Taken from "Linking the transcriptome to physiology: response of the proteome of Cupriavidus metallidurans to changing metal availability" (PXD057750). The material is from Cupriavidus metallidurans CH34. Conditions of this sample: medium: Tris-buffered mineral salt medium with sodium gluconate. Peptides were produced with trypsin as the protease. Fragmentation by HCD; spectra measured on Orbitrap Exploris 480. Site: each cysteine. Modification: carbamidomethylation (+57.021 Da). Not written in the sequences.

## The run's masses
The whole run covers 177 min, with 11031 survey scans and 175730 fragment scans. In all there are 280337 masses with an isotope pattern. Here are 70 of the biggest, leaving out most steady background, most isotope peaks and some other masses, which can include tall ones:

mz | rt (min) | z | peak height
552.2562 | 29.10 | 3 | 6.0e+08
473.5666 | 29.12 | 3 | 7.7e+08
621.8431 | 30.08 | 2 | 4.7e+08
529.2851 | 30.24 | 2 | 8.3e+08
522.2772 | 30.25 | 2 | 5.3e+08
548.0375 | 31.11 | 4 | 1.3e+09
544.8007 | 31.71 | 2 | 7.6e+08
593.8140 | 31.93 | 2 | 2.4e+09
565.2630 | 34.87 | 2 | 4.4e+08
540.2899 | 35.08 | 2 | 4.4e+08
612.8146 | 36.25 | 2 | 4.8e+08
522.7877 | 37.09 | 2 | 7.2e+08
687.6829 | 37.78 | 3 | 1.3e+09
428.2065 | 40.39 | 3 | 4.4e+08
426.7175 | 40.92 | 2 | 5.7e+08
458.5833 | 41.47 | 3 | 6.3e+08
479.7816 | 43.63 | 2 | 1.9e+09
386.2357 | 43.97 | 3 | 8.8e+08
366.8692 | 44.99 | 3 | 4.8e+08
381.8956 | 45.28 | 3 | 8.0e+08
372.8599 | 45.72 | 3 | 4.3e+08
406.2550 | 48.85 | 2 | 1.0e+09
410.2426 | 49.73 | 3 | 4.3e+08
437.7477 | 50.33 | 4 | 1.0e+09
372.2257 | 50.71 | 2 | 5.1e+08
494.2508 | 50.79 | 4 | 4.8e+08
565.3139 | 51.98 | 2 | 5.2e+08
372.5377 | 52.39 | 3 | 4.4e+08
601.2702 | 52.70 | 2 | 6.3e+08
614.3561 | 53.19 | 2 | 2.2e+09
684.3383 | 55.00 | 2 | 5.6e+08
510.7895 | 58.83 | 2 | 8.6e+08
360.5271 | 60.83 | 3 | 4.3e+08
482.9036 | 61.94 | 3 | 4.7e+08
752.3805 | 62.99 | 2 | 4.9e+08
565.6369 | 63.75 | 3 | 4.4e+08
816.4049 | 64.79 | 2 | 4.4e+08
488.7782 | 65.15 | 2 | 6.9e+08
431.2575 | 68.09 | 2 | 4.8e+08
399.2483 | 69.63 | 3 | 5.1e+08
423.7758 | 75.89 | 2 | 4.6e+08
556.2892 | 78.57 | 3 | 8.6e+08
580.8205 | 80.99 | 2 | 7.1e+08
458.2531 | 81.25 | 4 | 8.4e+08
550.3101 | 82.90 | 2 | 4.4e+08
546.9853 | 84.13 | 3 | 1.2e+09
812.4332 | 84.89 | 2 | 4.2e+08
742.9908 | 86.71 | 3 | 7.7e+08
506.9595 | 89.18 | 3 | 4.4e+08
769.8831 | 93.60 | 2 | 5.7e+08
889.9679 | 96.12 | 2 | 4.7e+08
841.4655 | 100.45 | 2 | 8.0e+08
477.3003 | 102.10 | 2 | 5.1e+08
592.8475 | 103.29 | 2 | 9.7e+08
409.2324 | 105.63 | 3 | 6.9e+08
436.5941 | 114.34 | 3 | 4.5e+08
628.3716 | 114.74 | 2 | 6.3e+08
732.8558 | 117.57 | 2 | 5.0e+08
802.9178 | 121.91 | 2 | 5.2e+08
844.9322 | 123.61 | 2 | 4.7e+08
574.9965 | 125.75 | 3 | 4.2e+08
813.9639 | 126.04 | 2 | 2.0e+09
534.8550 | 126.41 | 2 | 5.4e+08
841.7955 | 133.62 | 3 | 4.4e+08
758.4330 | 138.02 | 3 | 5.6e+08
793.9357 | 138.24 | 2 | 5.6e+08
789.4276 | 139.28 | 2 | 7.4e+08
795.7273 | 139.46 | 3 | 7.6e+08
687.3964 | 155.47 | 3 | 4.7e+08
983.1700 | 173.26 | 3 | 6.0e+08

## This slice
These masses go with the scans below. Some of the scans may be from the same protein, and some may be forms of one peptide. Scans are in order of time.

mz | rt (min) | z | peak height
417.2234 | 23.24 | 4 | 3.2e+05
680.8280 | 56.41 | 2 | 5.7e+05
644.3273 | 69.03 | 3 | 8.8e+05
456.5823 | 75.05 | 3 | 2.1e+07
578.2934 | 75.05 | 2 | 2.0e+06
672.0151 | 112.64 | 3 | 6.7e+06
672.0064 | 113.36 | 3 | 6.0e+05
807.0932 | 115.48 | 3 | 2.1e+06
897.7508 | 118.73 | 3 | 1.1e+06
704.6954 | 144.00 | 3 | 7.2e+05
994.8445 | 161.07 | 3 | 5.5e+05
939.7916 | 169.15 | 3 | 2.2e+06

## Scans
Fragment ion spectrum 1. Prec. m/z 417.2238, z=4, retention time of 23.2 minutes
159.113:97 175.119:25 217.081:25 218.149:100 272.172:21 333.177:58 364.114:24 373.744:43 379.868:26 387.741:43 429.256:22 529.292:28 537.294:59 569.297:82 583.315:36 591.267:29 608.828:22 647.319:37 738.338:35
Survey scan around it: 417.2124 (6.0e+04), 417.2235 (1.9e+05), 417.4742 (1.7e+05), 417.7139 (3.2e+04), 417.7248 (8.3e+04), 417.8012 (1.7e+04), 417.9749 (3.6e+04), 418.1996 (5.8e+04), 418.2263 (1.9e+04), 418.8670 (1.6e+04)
Suggested sequence: AKRPAIHTM[Oxidation]DPVDAK
Confidence: moderate, 80%
Identified fragments:
218.149  y2
333.177  y3
364.114  TM[Oxidation]D internal
379.868  b10³⁺
387.741  b7²⁺
429.256  b8-H2O²⁺
529.292  y5
569.297  b10²⁺
608.828  b11-H2O²⁺
647.319  y12-NH3²⁺

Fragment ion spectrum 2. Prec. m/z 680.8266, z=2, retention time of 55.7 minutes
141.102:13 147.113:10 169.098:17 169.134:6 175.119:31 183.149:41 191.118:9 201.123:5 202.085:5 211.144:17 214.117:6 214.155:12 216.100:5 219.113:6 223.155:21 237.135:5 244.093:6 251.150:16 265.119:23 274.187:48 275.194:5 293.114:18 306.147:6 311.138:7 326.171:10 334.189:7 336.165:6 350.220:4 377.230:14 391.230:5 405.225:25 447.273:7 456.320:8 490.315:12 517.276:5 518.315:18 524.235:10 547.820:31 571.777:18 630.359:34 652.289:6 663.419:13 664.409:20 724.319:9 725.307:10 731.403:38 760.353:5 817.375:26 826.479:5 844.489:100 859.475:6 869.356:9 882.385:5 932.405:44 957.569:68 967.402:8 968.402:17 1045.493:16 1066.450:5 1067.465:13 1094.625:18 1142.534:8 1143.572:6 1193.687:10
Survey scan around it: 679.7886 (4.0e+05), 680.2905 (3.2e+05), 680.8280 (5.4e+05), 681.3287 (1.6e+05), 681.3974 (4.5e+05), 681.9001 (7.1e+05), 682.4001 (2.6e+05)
Suggested sequence: FAPLDGGGEGADVR
Confidence: very high, 99%
Identified fragments:
175.119  y1
191.118  a2
219.113  b2
244.093  GGE internal
274.187  y2
326.171  PLD internal
517.276  y5
571.777  y12²⁺
760.353  y8
817.375  y9
932.405  y10
1045.493  y11
1142.534  y12

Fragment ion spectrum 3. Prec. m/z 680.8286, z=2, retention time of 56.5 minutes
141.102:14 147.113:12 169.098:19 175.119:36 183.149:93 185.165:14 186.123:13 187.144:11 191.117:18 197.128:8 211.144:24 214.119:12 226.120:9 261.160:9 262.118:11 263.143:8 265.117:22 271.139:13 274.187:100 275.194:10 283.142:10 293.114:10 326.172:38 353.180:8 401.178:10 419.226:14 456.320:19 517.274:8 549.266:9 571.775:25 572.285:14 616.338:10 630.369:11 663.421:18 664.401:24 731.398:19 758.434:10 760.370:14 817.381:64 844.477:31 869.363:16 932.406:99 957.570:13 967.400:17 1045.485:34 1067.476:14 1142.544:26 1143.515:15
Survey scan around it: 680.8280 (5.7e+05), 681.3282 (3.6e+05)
The same precursor as scan 2. The peaks in common include that scan's y1, y2, y5, y9, y10, y11, y12 and y12²⁺.
Suggested sequence: FAPLDGGGEGADVR
Confidence: very high, 99%
Identified fragments:
141.102  AP-CO internal
169.098  AP internal
175.119  y1
183.149  PL-CO internal
191.117  a2
211.144  PL internal
274.187  y2
326.172  PLD internal
517.274  y5
571.775  y12²⁺
817.381  y9
932.406  y10
1045.485  y11
1142.544  y12

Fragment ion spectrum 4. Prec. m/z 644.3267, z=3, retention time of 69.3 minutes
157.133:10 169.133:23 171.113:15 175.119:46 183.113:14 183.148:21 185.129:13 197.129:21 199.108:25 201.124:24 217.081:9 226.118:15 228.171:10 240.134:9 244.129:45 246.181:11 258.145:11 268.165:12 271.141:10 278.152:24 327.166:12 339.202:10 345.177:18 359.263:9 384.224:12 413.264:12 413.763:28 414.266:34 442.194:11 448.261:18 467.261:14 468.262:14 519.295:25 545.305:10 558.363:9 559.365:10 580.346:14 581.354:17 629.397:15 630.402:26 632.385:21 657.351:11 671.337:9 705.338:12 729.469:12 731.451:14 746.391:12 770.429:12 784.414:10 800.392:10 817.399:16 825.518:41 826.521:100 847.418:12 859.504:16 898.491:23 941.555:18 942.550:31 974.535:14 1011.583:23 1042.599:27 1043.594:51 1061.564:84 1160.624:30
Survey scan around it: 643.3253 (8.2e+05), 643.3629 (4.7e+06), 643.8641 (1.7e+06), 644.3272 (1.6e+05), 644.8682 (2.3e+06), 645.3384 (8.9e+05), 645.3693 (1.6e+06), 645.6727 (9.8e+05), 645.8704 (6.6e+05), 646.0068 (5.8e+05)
Suggested sequence: IALGGDSAGGTLAAACAVEAR
Confidence: moderate, 80%
Identified fragments:
157.133  a2
175.119  y1
185.129  b2
545.305  y5
705.338  y6
817.399  y18²⁺
847.418  y8

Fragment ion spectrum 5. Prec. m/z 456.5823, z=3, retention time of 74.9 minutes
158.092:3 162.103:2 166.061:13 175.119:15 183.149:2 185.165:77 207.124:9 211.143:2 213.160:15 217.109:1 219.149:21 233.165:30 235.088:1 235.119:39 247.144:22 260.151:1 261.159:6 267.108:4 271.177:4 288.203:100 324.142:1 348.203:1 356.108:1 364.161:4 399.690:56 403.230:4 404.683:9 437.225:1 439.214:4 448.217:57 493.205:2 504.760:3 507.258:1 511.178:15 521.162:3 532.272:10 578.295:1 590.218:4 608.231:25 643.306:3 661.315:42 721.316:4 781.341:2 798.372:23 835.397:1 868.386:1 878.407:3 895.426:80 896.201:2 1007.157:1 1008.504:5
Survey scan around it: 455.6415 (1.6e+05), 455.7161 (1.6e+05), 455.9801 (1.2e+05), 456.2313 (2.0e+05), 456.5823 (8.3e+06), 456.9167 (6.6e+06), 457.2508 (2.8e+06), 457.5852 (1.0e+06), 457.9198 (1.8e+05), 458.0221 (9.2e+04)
Suggested sequence: IVFLPHEEDLR
Confidence: very high, 99%
Identified fragments:
158.092  y1-NH3
175.119  y1
183.149  LP-CO internal
185.165  a2
207.124  PH-CO internal
211.143  LP internal
213.160  b2
219.149  VF-CO internal
233.165  FL-CO internal
235.119  PH internal
247.144  VF internal
261.159  FL internal
267.108  HE internal
271.177  y2-NH3
288.203  y2
348.203  LPH internal
364.161  PHE internal
399.690  y6²⁺
403.230  y3
439.214  y7-H2O²⁺
448.217  y7²⁺
493.205  PHEE internal
504.760  y8²⁺
511.178  HEED internal
532.272  y4
578.295  y9²⁺
608.231  PHEED internal
643.306  y5-H2O
661.315  y5
721.316  PHEEDL internal
781.341  y6-NH3
798.372  y6
878.407  y7-NH3
895.426  y7
1008.504  y8

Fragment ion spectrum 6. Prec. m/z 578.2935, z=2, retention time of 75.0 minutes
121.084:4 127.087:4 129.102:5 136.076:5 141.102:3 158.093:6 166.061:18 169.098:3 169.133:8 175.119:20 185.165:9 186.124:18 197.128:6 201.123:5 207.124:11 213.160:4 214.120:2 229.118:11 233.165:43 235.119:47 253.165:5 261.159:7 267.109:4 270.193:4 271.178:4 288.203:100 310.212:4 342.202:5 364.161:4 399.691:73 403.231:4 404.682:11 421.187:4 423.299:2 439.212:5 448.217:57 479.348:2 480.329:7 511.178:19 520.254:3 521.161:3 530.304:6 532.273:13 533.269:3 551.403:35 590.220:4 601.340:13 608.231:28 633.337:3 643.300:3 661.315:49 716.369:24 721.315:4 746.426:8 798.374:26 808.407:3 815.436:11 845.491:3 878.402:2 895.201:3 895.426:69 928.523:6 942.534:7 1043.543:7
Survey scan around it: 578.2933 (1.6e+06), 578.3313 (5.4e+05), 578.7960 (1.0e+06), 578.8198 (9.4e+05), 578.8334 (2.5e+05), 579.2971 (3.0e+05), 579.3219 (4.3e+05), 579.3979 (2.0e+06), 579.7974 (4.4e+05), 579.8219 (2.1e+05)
Compared with scan 5, the neutral mass is about 212.15 Da lighter. The two peak together, so the shorter may have broken off the longer in the ion source. Recurring here: scan 5's y2, y3, y4, y5, y6, y6²⁺, y7 and y7²⁺.
Suggested sequence: FLPHEEDLR
Confidence: very high, 99%
Identified fragments:
158.093  y1-NH3
175.119  y1
201.123  DL-CO internal
207.124  PH-CO internal
229.118  DL internal
233.165  a2
235.119  PH internal
261.159  b2
267.109  HE internal
270.193  y2-H2O
271.178  y2-NH3
288.203  y2
364.161  PHE internal
399.691  y6²⁺
403.231  y3
439.212  y7-H2O²⁺
448.217  y7²⁺
511.178  HEED internal
532.273  y4
608.231  PHEED internal
643.300  y5-H2O
661.315  y5
721.315  PHEEDL internal
798.374  y6
878.402  y7-NH3
895.426  y7

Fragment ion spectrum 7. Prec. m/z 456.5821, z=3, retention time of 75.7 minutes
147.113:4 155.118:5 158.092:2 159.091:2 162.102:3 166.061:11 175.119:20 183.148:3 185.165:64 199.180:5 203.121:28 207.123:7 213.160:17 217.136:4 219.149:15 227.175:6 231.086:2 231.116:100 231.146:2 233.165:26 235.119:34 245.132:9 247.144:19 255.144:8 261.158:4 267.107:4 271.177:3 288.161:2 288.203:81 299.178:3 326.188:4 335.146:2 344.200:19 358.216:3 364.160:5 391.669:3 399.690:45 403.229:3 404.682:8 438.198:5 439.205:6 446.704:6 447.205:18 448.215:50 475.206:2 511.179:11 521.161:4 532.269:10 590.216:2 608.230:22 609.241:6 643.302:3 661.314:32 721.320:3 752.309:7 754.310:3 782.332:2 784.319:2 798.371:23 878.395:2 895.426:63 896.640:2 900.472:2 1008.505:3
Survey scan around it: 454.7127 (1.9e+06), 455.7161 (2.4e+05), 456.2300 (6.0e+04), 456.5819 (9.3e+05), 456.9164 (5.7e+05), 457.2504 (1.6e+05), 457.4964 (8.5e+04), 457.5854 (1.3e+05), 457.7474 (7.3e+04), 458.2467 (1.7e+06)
The same precursor as scan 5. Recurring here: that scan's y3, y4, y5, y6, y6²⁺, y7, y7²⁺ and y8.
Suggested sequence: IVFLPHEEDLR
Confidence: very high, 99%
Identified fragments:
158.092  y1-NH3
175.119  y1
185.165  a2
207.123  PH-CO internal
213.160  b2
219.149  VF-CO internal
233.165  FL-CO internal
235.119  PH internal
247.144  VF internal
261.158  FL internal
267.107  HE internal
271.177  y2-NH3
288.203  y2
364.160  PHE internal
399.690  y6²⁺
403.229  y3
448.215  y7²⁺
511.179  HEED internal
532.269  y4
608.230  PHEED internal
643.302  y5-H2O
661.314  y5
798.371  y6
878.395  y7-NH3
895.426  y7
1008.505  y8

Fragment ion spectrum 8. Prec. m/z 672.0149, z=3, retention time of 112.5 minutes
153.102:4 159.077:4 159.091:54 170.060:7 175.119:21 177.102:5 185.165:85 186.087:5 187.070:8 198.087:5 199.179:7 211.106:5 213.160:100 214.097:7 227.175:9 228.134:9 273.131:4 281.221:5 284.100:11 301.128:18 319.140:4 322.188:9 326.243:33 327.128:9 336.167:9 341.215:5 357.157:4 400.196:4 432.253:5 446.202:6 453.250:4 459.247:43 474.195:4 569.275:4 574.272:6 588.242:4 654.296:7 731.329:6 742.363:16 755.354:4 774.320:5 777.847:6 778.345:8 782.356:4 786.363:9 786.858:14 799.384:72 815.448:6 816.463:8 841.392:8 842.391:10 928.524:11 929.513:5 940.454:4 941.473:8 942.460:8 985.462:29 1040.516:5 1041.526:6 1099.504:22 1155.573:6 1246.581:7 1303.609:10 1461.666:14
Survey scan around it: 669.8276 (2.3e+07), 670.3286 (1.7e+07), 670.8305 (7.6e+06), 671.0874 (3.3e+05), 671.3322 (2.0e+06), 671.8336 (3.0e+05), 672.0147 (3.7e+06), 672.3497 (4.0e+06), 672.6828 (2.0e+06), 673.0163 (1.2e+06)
Suggested sequence: VLLVQGTGFNWGAPDHFR
Confidence: very high, 99%
Identified fragments:
159.077  GT internal
159.091  imm W
175.119  y1
185.165  a2
186.087  QG internal
199.179  LL-CO internal
213.160  b2
227.175  LL internal
228.134  VQ internal
301.128  NW internal
319.140  GFN internal
322.188  y2
326.243  b3
336.167  y5²⁺
341.215  LVQ internal
400.196  y7²⁺
459.247  y3
574.272  y4
654.296  y5-NH3
731.329  y13²⁺
742.363  y6
782.356  y7-NH3
786.363  y14-H2O²⁺
786.858  y14-NH3²⁺
799.384  y7
985.462  y8
1099.504  y9
1246.581  y10
1303.609  y11
1461.666  y13

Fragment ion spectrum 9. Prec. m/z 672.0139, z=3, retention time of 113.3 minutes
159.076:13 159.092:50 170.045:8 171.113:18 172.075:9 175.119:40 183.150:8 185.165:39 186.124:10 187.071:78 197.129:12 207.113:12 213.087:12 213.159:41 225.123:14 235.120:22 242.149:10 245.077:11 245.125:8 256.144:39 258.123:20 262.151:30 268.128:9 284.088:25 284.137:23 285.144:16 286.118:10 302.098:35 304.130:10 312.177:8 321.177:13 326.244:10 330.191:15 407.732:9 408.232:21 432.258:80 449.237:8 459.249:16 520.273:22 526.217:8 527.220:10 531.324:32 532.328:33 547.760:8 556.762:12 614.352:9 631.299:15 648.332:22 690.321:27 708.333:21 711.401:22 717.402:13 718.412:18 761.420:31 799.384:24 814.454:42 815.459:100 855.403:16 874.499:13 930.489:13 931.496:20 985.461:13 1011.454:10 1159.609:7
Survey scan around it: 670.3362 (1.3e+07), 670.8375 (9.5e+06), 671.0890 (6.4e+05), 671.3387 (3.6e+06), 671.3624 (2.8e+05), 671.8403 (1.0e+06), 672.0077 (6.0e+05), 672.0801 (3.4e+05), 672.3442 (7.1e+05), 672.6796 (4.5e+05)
Same precursor as scan 8. Shared peaks include scan 8's b2, b3, y1, y3, y7 and y8.
Suggested sequence: VLLVQGTGFNWGAPDHFR
Confidence: high, 90%
Identified fragments:
159.092  imm W
175.119  y1
185.165  a2
213.159  b2
326.244  b3
459.249  y3
799.384  y7
985.461  y8

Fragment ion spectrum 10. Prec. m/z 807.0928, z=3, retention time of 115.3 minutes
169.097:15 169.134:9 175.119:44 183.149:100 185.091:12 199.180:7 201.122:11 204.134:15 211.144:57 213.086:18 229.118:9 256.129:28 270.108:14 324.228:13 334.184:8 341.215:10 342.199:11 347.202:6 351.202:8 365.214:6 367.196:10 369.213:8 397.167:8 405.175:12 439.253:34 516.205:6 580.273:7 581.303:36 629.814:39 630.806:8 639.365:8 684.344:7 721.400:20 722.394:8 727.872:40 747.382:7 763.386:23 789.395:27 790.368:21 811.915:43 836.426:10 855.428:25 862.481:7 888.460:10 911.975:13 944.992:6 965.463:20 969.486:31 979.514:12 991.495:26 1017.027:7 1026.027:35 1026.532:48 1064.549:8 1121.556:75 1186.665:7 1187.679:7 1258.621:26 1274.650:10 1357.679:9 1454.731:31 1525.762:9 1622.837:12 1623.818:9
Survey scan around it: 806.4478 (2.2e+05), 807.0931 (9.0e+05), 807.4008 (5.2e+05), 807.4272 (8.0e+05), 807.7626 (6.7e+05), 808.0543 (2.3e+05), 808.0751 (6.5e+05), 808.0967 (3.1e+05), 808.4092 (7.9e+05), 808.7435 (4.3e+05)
Suggested sequence: SAPILDLSPAPVHGVEDFQVTAR
Confidence: very high, 99%
Identified fragments:
169.097  AP internal
175.119  y1
183.149  PI-CO internal
185.091  SP internal
201.122  LS internal
211.144  PI internal
229.118  LD internal
256.129  b3
324.228  PIL internal
334.184  PVH internal
341.215  a4
342.199  ILD internal
347.202  y3
351.202  b4-H2O
369.213  b4
439.253  PILD internal
629.814  y11²⁺
639.365  PILDLS internal
721.400  y6
727.872  y13²⁺
763.386  y14²⁺
811.915  y15²⁺
836.426  y7
855.428  y16²⁺
911.975  y17²⁺
965.463  y8
969.486  y18²⁺
1017.027  y19-H2O²⁺
1026.027  y19²⁺
1026.532  y19²⁺ isotope
1064.549  y9
1121.556  y10
1258.621  y11
1357.679  y12
1454.731  y13
1525.762  y14
1622.837  y15

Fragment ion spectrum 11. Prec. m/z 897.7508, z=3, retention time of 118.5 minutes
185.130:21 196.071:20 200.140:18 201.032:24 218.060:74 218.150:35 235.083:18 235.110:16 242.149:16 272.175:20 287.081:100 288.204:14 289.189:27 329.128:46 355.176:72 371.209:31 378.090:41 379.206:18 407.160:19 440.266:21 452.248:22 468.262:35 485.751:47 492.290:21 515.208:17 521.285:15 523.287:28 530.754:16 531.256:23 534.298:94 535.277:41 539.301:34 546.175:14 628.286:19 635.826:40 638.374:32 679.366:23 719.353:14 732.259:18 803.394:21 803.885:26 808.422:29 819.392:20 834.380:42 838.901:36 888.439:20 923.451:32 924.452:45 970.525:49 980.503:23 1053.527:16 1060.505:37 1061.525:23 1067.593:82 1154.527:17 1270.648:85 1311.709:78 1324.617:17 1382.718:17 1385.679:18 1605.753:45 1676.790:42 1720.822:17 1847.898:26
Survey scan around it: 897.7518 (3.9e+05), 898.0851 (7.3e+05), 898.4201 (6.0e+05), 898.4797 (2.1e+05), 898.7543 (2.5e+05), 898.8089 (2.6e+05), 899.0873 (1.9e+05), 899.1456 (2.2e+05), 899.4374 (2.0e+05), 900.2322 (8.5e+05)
Suggested sequence: GCCPAWIAVAGYDPLHDEGVAYAAK
Confidence: very high, 99%
Identified fragments:
200.140  y2-H2O
218.060  b2
218.150  y2
242.149  AVA internal
289.189  y3
329.128  CPA internal
355.176  PAW internal
371.209  AWI internal
378.090  b3
452.248  y4
468.262  PAWI internal
515.208  CPAW internal
523.287  y5
530.754  y10²⁺
539.301  PAWIA internal
546.175  b5
635.826  y12²⁺
679.366  y7
732.259  b6
803.394  y15²⁺
808.422  y8
838.901  y16²⁺
888.439  y17²⁺
923.451  y9
980.503  y19²⁺
1060.505  y10
1270.648  y12
1385.679  y13
1605.753  y15
1676.790  y16

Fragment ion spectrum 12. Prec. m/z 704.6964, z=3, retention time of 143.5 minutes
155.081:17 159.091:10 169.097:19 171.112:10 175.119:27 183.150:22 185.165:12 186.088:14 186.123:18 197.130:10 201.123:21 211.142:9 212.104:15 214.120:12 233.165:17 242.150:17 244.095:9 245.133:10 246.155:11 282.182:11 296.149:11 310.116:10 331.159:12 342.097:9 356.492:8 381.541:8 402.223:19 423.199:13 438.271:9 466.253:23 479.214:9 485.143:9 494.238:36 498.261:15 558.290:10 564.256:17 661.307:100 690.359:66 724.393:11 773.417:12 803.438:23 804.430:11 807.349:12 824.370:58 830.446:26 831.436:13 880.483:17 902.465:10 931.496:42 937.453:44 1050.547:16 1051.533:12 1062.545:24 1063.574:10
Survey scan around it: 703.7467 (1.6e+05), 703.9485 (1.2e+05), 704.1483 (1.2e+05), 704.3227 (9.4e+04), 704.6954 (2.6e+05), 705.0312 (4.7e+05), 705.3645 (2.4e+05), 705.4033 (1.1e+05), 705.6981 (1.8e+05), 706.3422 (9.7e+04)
Suggested sequence: DHGLAPVLQMLIYPGTCAR
Confidence: very high, 99%
Identified fragments:
155.081  PG internal
169.097  AP internal
171.112  GL internal
175.119  y1
197.130  PV internal
212.104  b4²⁺
242.150  LQ internal
245.133  ML internal
246.155  y2
282.182  LAP internal
296.149  b6²⁺
310.116  b3
331.159  y6²⁺
402.223  b8²⁺
423.199  b4
438.271  PVLQ internal
466.253  b9²⁺
494.238  b5
564.256  y5
661.307  y6
690.359  b7
803.438  b8
807.349  y7-NH3
824.370  y7
931.496  b9
937.453  y8
1050.547  y9
1062.545  b10

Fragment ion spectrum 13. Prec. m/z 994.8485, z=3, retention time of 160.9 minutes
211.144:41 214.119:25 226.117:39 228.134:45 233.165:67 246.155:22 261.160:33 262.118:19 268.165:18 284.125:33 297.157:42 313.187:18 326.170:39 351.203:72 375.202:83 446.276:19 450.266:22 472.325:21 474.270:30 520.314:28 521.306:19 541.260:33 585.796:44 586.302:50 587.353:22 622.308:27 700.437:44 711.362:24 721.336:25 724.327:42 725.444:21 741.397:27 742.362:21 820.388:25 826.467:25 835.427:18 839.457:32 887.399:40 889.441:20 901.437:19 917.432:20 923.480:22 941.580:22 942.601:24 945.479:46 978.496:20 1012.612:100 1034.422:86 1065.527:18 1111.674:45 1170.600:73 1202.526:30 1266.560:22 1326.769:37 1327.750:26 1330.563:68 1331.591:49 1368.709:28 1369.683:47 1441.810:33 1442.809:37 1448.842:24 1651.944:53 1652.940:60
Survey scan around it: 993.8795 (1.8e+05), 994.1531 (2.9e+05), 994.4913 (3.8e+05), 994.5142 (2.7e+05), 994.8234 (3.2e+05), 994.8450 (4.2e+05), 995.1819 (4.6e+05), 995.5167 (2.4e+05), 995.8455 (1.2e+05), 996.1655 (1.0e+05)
Suggested sequence: SEIEHQYM[Oxidation]PAQPLDSQVAQLLDLIAR as its M+1 isotope
Confidence: high, 90%
Identified fragments:
246.155  y2
297.157  PAQ internal
313.187  AQL internal
326.170  PLD internal
472.325  y4
541.260  PLDSQ internal
587.353  y5
700.437  y6
724.327  b6
826.467  y15²⁺
887.399  b7
941.580  y8
1012.612  y9
1034.422  b8
1111.674  y10
1202.526  b10
1326.769  y12
1330.563  b11
1441.810  y13
1442.809  y13 isotope
1651.944  y15
1652.940  y15 isotope

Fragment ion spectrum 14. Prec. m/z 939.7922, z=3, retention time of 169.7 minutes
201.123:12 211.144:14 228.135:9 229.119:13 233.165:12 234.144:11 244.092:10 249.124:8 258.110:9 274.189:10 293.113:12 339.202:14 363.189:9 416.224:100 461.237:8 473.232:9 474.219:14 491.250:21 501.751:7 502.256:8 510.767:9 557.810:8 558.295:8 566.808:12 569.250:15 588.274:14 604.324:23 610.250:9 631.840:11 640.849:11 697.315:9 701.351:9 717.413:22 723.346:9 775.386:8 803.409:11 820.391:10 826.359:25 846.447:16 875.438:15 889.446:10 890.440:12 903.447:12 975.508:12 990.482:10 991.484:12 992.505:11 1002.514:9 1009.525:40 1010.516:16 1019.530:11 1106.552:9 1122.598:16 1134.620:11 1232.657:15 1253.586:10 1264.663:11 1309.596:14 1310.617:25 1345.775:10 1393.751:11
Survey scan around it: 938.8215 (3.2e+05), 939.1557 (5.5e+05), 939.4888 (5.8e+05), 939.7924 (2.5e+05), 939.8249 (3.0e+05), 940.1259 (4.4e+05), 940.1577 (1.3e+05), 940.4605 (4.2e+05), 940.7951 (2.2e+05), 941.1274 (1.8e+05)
Suggested sequence: LDLSMYPIQDDQEFIYELLQESK
Confidence: very high, 99%
Identified fragments:
201.123  a2
229.119  b2
234.144  y2
339.202  PIQ internal
363.189  y3
473.232  y4-H2O
474.219  y4-NH3
491.250  y4
604.324  y5
697.315  PIQDDQ internal
717.413  y6
723.346  b6
820.391  b7
846.447  y7
990.482  y16-H2O²⁺
992.505  y8-NH3
1009.525  y8
1122.598  y9

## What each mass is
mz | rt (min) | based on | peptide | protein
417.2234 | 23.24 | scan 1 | AKRPAIHTM[Oxidation]DPVDAK (uncertain) | Ssterase/lipase (Q1LMA4), if the peptide is right
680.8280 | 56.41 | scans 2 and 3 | FAPLDGGGEGADVR | Ssterase/lipase (Q1LMA4)
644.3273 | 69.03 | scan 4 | IALGGDSAGGTLAAACAVEAR (uncertain) | Ssterase/lipase (Q1LMA4), if the peptide is right
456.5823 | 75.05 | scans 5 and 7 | IVFLPHEEDLR | aatA
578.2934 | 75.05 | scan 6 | FLPHEEDLR | aatA
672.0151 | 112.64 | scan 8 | VLLVQGTGFNWGAPDHFR | aatA
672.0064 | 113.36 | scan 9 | VLLVQGTGFNWGAPDHFR | aatA
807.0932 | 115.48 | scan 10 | SAPILDLSPAPVHGVEDFQVTAR | Ssterase/lipase (Q1LMA4)
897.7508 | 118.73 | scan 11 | GCCPAWIAVAGYDPLHDEGVAYAAK | Ssterase/lipase (Q1LMA4)
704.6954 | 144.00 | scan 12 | DHGLAPVLQMLIYPGTCAR | Ssterase/lipase (Q1LMA4)
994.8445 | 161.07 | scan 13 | SEIEHQYM[Oxidation]PAQPLDSQVAQLLDLIAR as its M+1 isotope | Ssterase/lipase (Q1LMA4)
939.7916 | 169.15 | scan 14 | LDLSMYPIQDDQEFIYELLQESK | aatA

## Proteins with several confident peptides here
- Scans 2, 3, 10, 11, 12 and 13: 5 peptides of Ssterase/lipase (Rmet_1843, Q1LMA4). These scans cover residues 17-42, 63-85, 202-220 and 259-297 of its 344 residues. Scans 1 and 4 may belong here too.
- Scans 5, 6, 7, 8, 9 and 14: 4 peptides of alanine transaminase (aatA, Q1LLY0). These scans cover residues 382-433 of its 453 residues.